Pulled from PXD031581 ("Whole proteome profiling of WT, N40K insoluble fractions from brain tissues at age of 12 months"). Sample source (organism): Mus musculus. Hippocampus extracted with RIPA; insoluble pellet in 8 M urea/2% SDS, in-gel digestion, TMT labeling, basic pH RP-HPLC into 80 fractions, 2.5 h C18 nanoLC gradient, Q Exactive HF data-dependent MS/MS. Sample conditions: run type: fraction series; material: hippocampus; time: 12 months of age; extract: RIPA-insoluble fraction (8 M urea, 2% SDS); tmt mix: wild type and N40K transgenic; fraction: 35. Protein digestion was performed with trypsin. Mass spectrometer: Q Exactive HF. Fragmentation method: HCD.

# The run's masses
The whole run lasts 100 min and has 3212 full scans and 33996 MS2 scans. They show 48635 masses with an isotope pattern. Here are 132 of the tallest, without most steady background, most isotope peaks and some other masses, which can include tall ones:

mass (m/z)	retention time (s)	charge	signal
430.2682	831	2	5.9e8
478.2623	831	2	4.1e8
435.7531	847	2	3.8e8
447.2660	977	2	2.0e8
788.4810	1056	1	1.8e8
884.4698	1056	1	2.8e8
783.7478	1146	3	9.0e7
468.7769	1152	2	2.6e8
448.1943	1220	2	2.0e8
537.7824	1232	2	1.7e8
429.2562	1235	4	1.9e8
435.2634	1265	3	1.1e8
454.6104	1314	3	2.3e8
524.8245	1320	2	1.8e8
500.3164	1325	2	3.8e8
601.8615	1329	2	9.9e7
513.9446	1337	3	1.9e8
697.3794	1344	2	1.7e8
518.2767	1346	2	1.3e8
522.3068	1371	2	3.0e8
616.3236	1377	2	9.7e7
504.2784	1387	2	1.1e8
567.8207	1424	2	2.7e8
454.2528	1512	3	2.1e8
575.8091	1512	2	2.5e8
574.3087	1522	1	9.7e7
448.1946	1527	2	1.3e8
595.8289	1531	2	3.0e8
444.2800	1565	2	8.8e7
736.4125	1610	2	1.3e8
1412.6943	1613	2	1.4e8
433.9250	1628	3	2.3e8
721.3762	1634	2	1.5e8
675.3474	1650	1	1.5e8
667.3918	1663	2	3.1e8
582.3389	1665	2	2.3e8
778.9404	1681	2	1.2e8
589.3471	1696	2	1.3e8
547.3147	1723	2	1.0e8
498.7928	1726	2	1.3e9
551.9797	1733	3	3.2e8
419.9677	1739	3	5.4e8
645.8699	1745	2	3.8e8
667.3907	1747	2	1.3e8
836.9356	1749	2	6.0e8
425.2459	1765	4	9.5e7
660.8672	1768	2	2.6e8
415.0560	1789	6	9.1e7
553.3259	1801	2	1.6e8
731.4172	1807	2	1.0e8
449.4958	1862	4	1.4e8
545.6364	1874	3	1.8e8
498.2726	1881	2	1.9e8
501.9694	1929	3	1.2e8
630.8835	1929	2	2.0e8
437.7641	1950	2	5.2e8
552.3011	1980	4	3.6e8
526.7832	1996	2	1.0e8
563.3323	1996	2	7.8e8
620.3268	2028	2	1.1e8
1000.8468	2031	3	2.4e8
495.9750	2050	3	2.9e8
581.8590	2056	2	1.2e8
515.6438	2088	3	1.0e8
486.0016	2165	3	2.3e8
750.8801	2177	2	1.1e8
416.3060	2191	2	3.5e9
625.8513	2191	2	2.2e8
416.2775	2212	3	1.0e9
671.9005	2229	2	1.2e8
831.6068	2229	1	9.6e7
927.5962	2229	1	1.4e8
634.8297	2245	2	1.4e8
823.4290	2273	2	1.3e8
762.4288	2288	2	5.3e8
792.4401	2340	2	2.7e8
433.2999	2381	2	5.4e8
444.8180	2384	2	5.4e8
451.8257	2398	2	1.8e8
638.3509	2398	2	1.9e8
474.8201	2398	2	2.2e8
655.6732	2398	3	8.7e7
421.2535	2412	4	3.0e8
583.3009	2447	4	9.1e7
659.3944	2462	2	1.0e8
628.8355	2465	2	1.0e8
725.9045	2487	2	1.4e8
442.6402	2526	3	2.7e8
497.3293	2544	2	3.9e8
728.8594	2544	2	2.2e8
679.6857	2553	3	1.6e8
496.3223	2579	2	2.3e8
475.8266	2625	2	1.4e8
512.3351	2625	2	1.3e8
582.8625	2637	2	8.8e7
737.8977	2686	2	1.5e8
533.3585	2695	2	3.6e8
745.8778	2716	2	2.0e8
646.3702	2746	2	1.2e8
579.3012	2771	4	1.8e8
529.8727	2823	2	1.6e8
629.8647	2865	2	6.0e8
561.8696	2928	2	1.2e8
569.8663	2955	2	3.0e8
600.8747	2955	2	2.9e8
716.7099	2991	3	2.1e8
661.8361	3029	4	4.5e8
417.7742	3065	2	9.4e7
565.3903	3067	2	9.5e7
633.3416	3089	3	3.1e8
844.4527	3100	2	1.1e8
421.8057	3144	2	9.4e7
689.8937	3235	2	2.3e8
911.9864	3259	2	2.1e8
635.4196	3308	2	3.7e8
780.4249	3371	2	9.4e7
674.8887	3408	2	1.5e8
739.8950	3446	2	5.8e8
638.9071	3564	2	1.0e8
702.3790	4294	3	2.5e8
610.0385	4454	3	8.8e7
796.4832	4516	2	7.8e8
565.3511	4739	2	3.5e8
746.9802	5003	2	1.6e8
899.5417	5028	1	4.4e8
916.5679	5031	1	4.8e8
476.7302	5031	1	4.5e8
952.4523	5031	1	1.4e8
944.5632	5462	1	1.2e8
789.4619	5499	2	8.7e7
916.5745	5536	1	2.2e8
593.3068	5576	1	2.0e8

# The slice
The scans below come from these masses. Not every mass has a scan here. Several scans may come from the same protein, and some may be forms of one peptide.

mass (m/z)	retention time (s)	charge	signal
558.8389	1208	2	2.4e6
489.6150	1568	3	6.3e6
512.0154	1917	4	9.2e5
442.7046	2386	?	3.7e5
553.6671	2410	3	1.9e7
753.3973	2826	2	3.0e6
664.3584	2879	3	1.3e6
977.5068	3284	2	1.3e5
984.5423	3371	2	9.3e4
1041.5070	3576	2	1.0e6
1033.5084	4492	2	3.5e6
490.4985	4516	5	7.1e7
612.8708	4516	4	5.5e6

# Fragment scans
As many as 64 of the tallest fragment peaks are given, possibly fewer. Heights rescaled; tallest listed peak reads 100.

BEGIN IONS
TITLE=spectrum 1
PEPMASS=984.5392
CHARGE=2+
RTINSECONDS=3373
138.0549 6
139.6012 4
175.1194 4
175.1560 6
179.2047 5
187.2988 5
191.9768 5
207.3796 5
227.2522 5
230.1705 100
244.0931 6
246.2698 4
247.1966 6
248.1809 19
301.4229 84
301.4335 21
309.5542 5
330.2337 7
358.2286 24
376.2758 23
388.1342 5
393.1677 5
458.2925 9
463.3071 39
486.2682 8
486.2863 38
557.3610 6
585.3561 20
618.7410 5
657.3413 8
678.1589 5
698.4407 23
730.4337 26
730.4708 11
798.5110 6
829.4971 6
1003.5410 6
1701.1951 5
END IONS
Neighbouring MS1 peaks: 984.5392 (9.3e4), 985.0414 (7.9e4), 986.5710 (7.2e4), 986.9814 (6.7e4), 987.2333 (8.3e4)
Assignment: [+229.1629]-QQVLVTEESFDSK[+229.1629] (90%)
Protein: Threonylcarbamoyladenosine tRNA methylthiotransferase (Cdkal1, Q91WE6)
Labelled peaks: intact tag = 230.1705 | y2 = 463.3071 | b2 = 486.2863 | b1 = 358.2286 | b4 = 698.4407 | y1 = 376.2758 | b3 = 585.3561 | a2 = 458.2925 | a1 = 330.2337 | a3 = 557.3610

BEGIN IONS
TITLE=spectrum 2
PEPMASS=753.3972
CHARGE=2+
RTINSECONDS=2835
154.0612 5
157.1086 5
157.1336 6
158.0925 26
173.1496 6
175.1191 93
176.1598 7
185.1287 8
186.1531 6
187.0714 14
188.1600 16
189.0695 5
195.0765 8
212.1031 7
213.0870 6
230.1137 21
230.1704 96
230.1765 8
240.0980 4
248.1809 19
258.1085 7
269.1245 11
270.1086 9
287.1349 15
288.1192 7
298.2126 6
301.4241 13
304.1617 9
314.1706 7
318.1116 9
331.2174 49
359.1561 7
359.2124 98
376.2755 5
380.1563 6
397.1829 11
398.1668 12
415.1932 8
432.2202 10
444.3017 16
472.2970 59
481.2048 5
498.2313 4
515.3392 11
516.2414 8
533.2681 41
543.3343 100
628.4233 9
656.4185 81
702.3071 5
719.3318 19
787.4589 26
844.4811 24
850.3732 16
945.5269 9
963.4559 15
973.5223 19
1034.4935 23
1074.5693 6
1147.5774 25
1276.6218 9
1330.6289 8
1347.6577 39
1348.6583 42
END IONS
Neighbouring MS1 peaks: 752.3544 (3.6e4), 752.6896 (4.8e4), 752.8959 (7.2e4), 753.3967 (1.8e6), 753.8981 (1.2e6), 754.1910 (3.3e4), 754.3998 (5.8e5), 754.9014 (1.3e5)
Assignment: [+229.1629]-ELALMGETQER (99%)
Protein: PH and SEC7 domain-containing protein 1 (Psd, Q5DTT2)
Labelled peaks: b3 = 543.3343 | b1 = 359.2124 | intact tag = 230.1704 | y1 = 175.1191 | b4 = 656.4185 | b2 = 472.2970 | a1 = 331.2174 | y4 = 533.2681 | y1-NH3 = 158.0925 | b5 = 787.4589 | y10 = 1147.5774 | b6 = 844.4811 | y9 = 1034.4935 | internal-TQ = 230.1137 | b7 = 973.5223 | y6 = 719.3318 | y7 = 850.3732 | a2 = 444.3017 | y2-NH3 = 287.1349 | y8 = 963.4559 | internal-GE = 187.0714 | a3 = 515.3392 | y3 = 432.2202 | a7 = 945.5269 | internal-GET-H2O = 270.1086 | y2 = 304.1617 | internal-MGE = 318.1116 | a4 = 628.4233 | internal-LA = 185.1287 | y4-NH3 = 516.2414 | y3-NH3 = 415.1932 | internal-GET = 288.1192 | internal-QE = 258.1085 | internal-TQ-H2O = 212.1031 | internal-ETQ = 359.1561 | internal-LAL = 298.2126 | internal-LA-CO = 157.1336 | b8 = 1074.5693 | internal-MG = 189.0695 | y6-NH3 = 702.3071 | y1-H2O = 157.1086 | internal-QE-H2O = 240.0980

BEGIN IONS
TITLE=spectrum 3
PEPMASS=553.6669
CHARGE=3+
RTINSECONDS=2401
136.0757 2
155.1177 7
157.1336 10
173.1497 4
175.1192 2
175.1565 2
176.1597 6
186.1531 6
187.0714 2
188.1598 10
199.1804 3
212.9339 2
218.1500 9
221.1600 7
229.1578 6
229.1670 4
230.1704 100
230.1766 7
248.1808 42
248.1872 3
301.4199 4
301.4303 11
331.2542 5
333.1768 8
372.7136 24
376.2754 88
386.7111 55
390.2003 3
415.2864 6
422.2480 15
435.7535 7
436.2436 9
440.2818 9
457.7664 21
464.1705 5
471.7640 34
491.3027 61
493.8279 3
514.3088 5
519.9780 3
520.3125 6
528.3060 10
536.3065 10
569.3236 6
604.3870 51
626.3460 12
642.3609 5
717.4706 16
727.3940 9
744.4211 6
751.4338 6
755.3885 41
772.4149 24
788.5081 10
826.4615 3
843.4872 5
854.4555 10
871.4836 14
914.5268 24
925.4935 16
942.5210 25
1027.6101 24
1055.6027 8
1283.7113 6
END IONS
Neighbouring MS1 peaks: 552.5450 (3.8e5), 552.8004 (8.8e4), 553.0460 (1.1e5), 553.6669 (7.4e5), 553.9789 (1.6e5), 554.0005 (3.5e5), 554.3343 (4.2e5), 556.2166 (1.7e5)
Assignment: [+229.1629]-AREGEVAIIDK[+229.1629] (99%)
Protein: Connector enhancer of kinase suppressor of ras 2 (Cnksr2, Q80YA9)
Labelled peaks: intact tag = 230.1704 | y1 = 376.2754 | y2 = 491.3027 | b5^2 = 386.7111 | y3 = 604.3870 | b5-NH3 = 755.3885 | b7^2 = 471.7640 | b7 = 942.5210 | a7 = 914.5268 | b5 = 772.4149 | a8 = 1027.6101 | b7-NH3 = 925.4935 | y4 = 717.4706 | b6 = 871.4836 | b4-NH3 = 626.3460 | y5 = 788.5081 | b8^2 = 528.3060 | b6-NH3 = 854.4555 | b2-NH3 = 440.2818 | b6^2 = 436.2436 | b8 = 1055.6027 | b3-NH3 = 569.3236 | b10 = 1283.7113 | a5 = 744.4211 | b2^2 = 229.1578 | a6 = 843.4872 | b10^2 = 642.3609 | internal-EG = 187.0714

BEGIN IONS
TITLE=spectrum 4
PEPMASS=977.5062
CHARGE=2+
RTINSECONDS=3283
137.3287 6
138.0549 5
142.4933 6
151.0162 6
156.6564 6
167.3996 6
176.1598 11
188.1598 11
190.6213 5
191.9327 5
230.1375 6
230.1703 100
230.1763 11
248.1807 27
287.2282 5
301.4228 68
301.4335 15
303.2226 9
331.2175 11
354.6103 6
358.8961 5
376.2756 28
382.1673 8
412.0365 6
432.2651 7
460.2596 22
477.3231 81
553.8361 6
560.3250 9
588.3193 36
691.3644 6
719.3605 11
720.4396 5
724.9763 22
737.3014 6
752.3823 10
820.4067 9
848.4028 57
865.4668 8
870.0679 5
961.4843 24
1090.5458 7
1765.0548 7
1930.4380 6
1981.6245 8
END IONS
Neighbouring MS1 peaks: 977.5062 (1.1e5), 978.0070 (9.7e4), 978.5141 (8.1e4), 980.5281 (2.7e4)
Assignment: [+229.1629]-TEQMEIQLC[+57.0215]DTK[+229.1629] (99%)
Protein: Remodeling and spacing factor 1 (Rsf1, E9PWW9)
Labelled peaks: intact tag = 230.1703 | y2 = 477.3231 | b5 = 848.4028 | b3 = 588.3193 | y1 = 376.2756 | b6 = 961.4843 | b2 = 460.2596 | b1 = 331.2175 | b4 = 719.3605 | y4 = 752.3823 | a3 = 560.3250 | a1 = 303.2226 | a5 = 820.4067 | y5 = 865.4668 | a2 = 432.2651 | a4 = 691.3644

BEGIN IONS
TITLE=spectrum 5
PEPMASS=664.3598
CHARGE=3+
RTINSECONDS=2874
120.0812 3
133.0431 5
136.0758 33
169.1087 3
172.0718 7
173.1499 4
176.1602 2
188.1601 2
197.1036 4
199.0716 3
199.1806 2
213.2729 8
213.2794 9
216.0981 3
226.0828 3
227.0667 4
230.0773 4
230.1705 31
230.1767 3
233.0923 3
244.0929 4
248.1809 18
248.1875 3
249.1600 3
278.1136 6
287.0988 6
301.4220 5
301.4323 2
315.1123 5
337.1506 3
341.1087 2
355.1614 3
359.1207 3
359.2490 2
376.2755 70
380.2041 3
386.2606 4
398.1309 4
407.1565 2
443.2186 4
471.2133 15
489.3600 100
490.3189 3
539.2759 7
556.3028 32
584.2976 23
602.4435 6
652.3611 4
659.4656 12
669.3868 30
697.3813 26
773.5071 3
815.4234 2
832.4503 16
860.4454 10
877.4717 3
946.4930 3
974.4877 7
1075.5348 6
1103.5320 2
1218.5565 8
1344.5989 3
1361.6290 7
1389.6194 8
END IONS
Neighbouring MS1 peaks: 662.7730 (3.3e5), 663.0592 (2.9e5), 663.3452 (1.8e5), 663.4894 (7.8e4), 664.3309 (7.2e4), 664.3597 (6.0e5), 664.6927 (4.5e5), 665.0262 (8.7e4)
Assignment: RGPC[+57.0215]IIYNEDNGIIK[+229.1629] (99%)
Protein: Large ribosomal subunit protein uL4 (Rpl4, Q9D8E6)
Labelled peaks: y2 = 489.3600 | y1 = 376.2755 | Y immonium = 136.0758 | a5 = 556.3028 | intact tag = 230.1705 | a6 = 669.3868 | b6 = 697.3813 | b5 = 584.2976 | a7 = 832.4503 | b4 = 471.2133 | y4 = 659.4656 | b7 = 860.4454 | b10 = 1218.5565 | b12 = 1389.6194 | internal-NG = 172.0718 | a12 = 1361.6290 | b8 = 974.4877 | internal-YN = 278.1136 | a9 = 1075.5348 | internal-DNG = 287.0988 | y3 = 602.4435 | C(cam) immonium = 133.0431 | internal-GPC[+57.0215] = 315.1123 | b2-NH3 = 197.1036 | internal-DN = 230.0773 | internal-NE = 244.0929 | a4 = 443.2186 | internal-NE-H2O = 226.0828 | internal-NED = 359.1207 | a8 = 946.4930 | y5 = 773.5071 | internal-NE-CO = 216.0981 | y1-NH3 = 359.2490 | b9 = 1103.5320 | internal-NED-H2O = 341.1087 | internal-YNE = 407.1565

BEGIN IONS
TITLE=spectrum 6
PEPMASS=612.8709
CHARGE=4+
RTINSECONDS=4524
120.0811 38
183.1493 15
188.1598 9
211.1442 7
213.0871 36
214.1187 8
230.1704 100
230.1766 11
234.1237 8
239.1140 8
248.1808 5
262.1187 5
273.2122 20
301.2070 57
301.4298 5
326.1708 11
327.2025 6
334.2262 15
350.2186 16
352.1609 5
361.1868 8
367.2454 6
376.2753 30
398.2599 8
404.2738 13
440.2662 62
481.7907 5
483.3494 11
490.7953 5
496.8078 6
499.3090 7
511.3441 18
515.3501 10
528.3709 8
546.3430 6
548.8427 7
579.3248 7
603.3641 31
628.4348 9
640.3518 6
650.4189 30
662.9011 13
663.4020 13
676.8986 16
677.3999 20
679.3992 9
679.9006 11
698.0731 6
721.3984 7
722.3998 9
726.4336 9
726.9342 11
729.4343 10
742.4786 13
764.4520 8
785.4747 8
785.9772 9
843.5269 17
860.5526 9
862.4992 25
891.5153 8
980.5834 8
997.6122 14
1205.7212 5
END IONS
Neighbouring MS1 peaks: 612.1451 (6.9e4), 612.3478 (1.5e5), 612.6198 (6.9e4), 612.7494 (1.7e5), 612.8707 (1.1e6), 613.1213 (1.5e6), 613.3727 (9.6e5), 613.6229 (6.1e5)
Assignment: [+229.1629]-APIRPDIVNFVHTNLRK[+229.1629] (99%)
Protein: Large ribosomal subunit protein uL4 (Rpl4, Q9D8E6)
Labelled peaks: intact tag = 230.1704 | b6^2 = 440.2662 | b1 = 301.2070 | F immonium = 120.0811 | internal-PD = 213.0871 | b9^2 = 603.3641 | y1 = 376.2753 | b4-NH3 = 650.4189 | b6-NH3 = 862.4992 | b10^2 isotope = 677.3999 | a1 = 273.2122 | b3 = 511.3441 | y5-NH3 = 843.5269 | b10^2 = 676.8986 | b4^2 = 334.2262 | internal-PI-CO = 183.1493 | y6 = 997.6122 | y4-NH3 = 742.4786 | internal-PDI = 326.1708 | y9^2 isotope = 679.9006 | b11^2 isotope = 726.9342 | a3 = 483.3494 | y2-NH3 = 515.3501 | y11^2 isotope = 785.9772 | y5 = 860.5526 | b11^2 = 726.4336 | y3-NH3 = 628.4348 | y9^2 = 679.3992 | internal-VN = 214.1187 | b2 = 398.2599 | y6-NH3 = 980.5834 | internal-HT = 239.1140 | internal-VNF = 361.1868 | y11^2 = 785.4747 | internal-NF-CO = 234.1237 | y13^2 = 891.5153 | internal-PIRPD = 579.3248 | y6^2 = 499.3090 | y7^2 = 548.8427 | internal-PI = 211.1442 | internal-IVN = 327.2025 | b7^2 = 496.8078 | b8^2 = 546.3430 | internal-PIR = 367.2454 | y6-NH3^2 = 490.7953 | b9 = 1205.7212 | internal-NF = 262.1187

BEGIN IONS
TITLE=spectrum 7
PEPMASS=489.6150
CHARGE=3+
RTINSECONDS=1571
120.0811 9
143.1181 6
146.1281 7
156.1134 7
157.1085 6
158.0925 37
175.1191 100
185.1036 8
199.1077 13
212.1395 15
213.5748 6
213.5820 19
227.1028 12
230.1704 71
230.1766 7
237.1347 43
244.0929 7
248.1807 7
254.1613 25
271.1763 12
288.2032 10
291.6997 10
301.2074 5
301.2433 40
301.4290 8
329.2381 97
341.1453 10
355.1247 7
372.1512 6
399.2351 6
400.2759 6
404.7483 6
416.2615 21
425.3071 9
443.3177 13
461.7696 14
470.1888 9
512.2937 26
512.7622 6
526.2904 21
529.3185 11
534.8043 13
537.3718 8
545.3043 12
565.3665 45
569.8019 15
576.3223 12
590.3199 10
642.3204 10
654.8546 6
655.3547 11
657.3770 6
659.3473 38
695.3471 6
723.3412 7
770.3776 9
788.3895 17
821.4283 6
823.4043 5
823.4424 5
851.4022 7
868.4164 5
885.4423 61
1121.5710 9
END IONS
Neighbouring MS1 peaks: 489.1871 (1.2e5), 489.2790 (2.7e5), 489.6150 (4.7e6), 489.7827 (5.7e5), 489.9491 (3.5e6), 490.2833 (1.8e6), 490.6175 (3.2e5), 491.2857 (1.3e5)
Assignment: [+229.1629]-VPRPENEQLR (99%)
Protein: Protein LSM14 homolog A (Lsm14a, Q8K2F8)
Labelled peaks: y1 = 175.1191 | b1 = 329.2381 | intact tag = 230.1704 | y7 = 885.4423 | b3-NH3 = 565.3665 | a1 = 301.2433 | y5 = 659.3473 | y1-NH3 = 158.0925 | internal-PR = 254.1613 | b7^2 = 526.2904 | y3 = 416.2615 | y6 = 788.3895 | y9^2 = 569.8019 | b6^2 = 461.7696 | internal-PE-CO = 199.1077 | internal-PE = 227.1028 | y4 = 545.3043 | y2-NH3 = 271.1763 | b3^2 = 291.6997 | internal-PEN = 341.1453 | b8^2 = 590.3199 | y2 = 288.2032 | y5-NH3 = 642.3204 | y9-NH3 = 1121.5710 | y6-H2O = 770.3776 | internal-PENE = 470.1888 | internal-EN = 244.0929 | internal-PRPENE = 723.3412 | internal-NEQ = 372.1512 | y1-H2O = 157.1085 | b5^2 = 404.7483 | y8-NH3^2 = 512.7622 | y3-NH3 = 399.2351 | y7-NH3 = 868.4164

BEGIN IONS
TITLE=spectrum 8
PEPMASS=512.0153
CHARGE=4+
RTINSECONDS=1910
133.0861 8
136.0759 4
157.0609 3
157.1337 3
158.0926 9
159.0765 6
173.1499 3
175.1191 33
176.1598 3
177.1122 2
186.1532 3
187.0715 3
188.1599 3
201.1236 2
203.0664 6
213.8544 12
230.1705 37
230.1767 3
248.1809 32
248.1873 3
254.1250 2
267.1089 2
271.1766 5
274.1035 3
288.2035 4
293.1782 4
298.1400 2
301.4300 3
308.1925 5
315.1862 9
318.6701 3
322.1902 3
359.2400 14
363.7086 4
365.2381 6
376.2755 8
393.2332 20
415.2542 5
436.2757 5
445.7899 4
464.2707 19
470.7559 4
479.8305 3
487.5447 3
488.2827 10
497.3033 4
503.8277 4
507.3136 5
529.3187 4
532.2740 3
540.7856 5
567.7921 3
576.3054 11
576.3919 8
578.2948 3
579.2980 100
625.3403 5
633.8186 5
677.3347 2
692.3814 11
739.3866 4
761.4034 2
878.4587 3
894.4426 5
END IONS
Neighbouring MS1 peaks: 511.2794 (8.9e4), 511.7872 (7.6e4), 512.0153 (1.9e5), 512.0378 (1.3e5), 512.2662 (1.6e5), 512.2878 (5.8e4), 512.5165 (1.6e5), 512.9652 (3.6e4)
Assignment: [+229.1629]-YADLSDAANRNHEALR (99%)
Protein: Peripherin (Prph, P15331)
Labelled peaks: b3 = 579.2980 | intact tag = 230.1705 | y1 = 175.1191 | b1 = 393.2332 | b2 = 464.2707 | y3 = 359.2400 | y10^2 = 576.3054 | b4 = 692.3814 | y4 = 488.2827 | y1-NH3 = 158.0926 | internal-AD-CO = 159.0765 | a1 = 365.2381 | internal-SD = 203.0664 | y5 = 625.3403 | y11^2 = 633.8186 | b6 = 894.4426 | y2-NH3 = 271.1766 | y9^2 = 540.7856 | a2 = 436.2757 | Y immonium = 136.0759 | y6 = 739.3866 | y2 = 288.2035 | internal-AD = 187.0715 | y7-NH3 = 878.4587 | y9-NH3^2 = 532.2740 | internal-SDA = 274.1035 | y10-NH3^2 = 567.7921 | internal-LS = 201.1236 | internal-HE = 267.1089 | b5-H2O = 761.4034 | y12^2 = 677.3347

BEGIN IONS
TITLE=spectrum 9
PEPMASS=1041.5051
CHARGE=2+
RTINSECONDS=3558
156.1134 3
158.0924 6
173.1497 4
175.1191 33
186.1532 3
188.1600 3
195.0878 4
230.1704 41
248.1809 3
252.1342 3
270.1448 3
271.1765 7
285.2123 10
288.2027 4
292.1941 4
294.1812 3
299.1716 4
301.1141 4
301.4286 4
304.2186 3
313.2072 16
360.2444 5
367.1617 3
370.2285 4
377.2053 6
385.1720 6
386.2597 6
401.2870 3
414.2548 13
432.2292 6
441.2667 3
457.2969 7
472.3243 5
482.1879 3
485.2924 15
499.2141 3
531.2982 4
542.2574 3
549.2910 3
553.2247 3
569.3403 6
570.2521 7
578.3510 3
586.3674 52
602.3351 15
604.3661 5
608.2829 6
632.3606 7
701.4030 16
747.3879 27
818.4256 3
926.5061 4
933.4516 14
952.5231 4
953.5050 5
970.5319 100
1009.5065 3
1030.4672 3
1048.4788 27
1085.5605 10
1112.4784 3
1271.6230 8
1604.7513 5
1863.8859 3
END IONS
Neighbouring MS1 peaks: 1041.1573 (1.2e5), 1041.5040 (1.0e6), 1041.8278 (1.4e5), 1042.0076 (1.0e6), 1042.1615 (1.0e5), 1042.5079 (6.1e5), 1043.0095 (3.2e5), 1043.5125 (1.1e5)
Assignment: [+229.1629]-M[+15.9949]TAFDADDPATDNALLR (99%)
Protein: Cadherin-13 (Cdh13, Q9WTR5)
Labelled peaks: y9 = 970.5319 | y5 = 586.3674 | intact tag = 230.1704 | y1 = 175.1191 | b5-CH4SO = 747.3879 | b8-CH4SO = 1048.4788 | b3-CH4SO = 485.2924 | b7-CH4SO = 933.4516 | b2-CH4SO = 414.2548 | y10 = 1085.5605 | y12 = 1271.6230 | internal-PATDNA = 570.2521 | y2-NH3 = 271.1765 | b4-CH4SO = 632.3606 | internal-DPAT = 385.1720 | y5-NH3 = 569.3403 | b1 = 377.2053 | y1-NH3 = 158.0924 | y4 = 472.3243 | y15 = 1604.7513 | y9-NH3 = 953.5050 | internal-NAL = 299.1716 | y2 = 288.2027 | y9-H2O = 952.5231 | internal-DNA = 301.1141 | internal-PAT = 270.1448 | internal-PATDN = 499.2141 | y3 = 401.2870 | b6-CH4SO = 818.4256 | p-CH4SO^2 = 1009.5065 | b8 = 1112.4784 | internal-PAT-H2O = 252.1342 | b3 = 549.2910
Likely co-fragmented peptide: [+229.1629]-SDVAVPLTLHGYSDPGSEESGADC[+57.0215]SVSR, 3+, precursor 1041.16. Ions: b2 = 432.2292 | b3 = 531.2982 | b4 = 602.3351 | y5 = 608.2829 | b5 = 701.4030

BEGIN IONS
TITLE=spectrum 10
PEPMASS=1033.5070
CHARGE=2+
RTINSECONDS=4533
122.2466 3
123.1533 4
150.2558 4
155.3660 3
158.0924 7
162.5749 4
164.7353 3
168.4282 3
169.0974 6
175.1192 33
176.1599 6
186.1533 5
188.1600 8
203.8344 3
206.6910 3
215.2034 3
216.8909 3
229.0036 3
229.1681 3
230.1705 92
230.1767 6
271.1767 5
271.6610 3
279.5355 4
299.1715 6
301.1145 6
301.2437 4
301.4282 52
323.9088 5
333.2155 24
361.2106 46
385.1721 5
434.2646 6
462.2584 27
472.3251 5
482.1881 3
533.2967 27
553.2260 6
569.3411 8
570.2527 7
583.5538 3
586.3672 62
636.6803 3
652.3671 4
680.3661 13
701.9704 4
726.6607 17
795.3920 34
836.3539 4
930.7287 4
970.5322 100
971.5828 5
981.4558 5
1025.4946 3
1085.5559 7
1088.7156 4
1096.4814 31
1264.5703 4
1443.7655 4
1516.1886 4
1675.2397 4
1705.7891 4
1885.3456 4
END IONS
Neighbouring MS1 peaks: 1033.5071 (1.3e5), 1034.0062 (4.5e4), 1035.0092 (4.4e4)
Against scan 9, this peptide measures about 16.00 Da lighter. Shared peaks include scan 9's y1, y4, y5, y9 and y10. Shifted by that mass: scan 9's b1 to 361.2106, b3 to 533.2967, b8 to 1096.4814.
Assignment: [+229.1629]-MTAFDADDPATDNALLR (99%)
Protein: Cadherin-13 (Cdh13, Q9WTR5)
Labelled peaks: y9 = 970.5322 | intact tag = 230.1705 | y5 = 586.3672 | b1 = 361.2106 | b5 = 795.3920 | y1 = 175.1192 | b8 = 1096.4814 | b2 = 462.2584 | b3 = 533.2967 | a1 = 333.2155 | b4 = 680.3661 | y5-NH3 = 569.3411 | internal-PATDNA = 570.2527 | y10 = 1085.5559 | y1-NH3 = 158.0924 | a2 = 434.2646 | internal-DNA = 301.1145 | internal-PA = 169.0974 | internal-NAL = 299.1715 | y2-NH3 = 271.1767 | b7 = 981.4558 | y4 = 472.3251 | internal-DPAT = 385.1721 | b10 = 1264.5703 | y16 = 1705.7891 | a4 = 652.3671

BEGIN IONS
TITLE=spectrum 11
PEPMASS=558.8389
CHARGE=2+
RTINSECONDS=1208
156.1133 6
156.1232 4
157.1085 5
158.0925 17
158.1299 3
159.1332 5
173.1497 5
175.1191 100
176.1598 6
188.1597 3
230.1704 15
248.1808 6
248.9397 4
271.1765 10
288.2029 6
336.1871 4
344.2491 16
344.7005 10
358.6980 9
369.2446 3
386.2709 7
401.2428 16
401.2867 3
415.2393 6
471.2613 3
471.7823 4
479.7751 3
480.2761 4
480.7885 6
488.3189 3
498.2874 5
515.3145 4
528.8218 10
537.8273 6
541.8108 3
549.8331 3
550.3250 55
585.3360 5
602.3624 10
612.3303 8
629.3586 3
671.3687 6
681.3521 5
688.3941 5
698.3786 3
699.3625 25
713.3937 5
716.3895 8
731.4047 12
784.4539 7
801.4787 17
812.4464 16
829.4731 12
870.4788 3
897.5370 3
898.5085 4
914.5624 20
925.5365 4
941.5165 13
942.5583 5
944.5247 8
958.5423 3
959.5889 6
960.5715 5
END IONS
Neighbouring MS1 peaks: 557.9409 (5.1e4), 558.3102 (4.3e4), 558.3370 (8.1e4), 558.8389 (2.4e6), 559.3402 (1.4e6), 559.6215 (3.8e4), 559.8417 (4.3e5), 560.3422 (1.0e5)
Assignment: [+229.1629]-RENSLLR (99%)
Protein: Connector enhancer of kinase suppressor of ras 2 (Cnksr2, Q80YA9)
Labelled peaks: y1 = 175.1191 | p-NH3^2 = 550.3250 | b4-NH3 = 699.3625 | a6 = 914.5624 | a5 = 801.4787 | y1-NH3 = 158.0925 | b5-NH3 = 812.4464 | intact tag = 230.1704 | y6 = 731.4047 | b5 = 829.4731 | y5 = 602.3624 | y2-NH3 = 271.1765 | b4^2 = 358.6980 | b4 = 716.3895 | b3-NH3 = 612.3303 | b1 = 386.2709 | b5^2 = 415.2393 | y2 = 288.2029 | b6 = 942.5583 | b2-NH3 = 498.2874 | a4 = 688.3941 | y6-H2O = 713.3937 | y1-H2O = 157.1085 | y5-NH3 = 585.3360 | b2 = 515.3145 | b6^2 = 471.7823 | b6-NH3 = 925.5365 | p-H2O^2 = 549.8331 | y4 = 488.3189 | b4-H2O = 698.3786 | b3 = 629.3586 | y3 = 401.2867

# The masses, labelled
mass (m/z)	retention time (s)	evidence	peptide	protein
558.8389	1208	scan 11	[+229.1629]-RENSLLR	Cnksr2
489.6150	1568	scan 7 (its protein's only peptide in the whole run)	[+229.1629]-VPRPENEQLR	Lsm14a (rests on one peptide)
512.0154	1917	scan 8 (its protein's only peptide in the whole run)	[+229.1629]-YADLSDAANRNHEALR	Prph (rests on one peptide)
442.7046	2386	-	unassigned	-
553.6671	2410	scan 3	[+229.1629]-AREGEVAIIDK[+229.1629]	Cnksr2
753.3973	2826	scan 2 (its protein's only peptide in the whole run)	[+229.1629]-ELALMGETQER	Psd (rests on one peptide)
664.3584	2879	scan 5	RGPC[+57.0215]IIYNEDNGIIK[+229.1629]	Rpl4
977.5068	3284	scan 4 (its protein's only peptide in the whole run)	[+229.1629]-TEQMEIQLC[+57.0215]DTK[+229.1629]	Rsf1 (rests on one peptide)
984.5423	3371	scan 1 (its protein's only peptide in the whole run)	[+229.1629]-QQVLVTEESFDSK[+229.1629]	Cdkal1 (rests on one peptide)
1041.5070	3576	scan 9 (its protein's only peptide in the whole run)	[+229.1629]-M[+15.9949]TAFDADDPATDNALLR	Cdh13 (rests on one peptide)
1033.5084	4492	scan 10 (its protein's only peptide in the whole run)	[+229.1629]-MTAFDADDPATDNALLR	Cdh13 (rests on one peptide)
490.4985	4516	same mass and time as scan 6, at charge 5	[+229.1629]-APIRPDIVNFVHTNLRK[+229.1629]	Rpl4
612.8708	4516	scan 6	[+229.1629]-APIRPDIVNFVHTNLRK[+229.1629]	Rpl4

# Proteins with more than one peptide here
- Scans 3 and 11: 2 peptides of Connector enhancer of kinase suppressor of ras 2 (Cnksr2, Q80YA9). These scans cover residues 464-470 and 962-972 of its 1032 residues.
- Scans 5 and 6: 2 peptides of Large ribosomal subunit protein uL4 (Rpl4, Q9D8E6). These scans cover residues 30-46 and 205-219 of its 419 residues.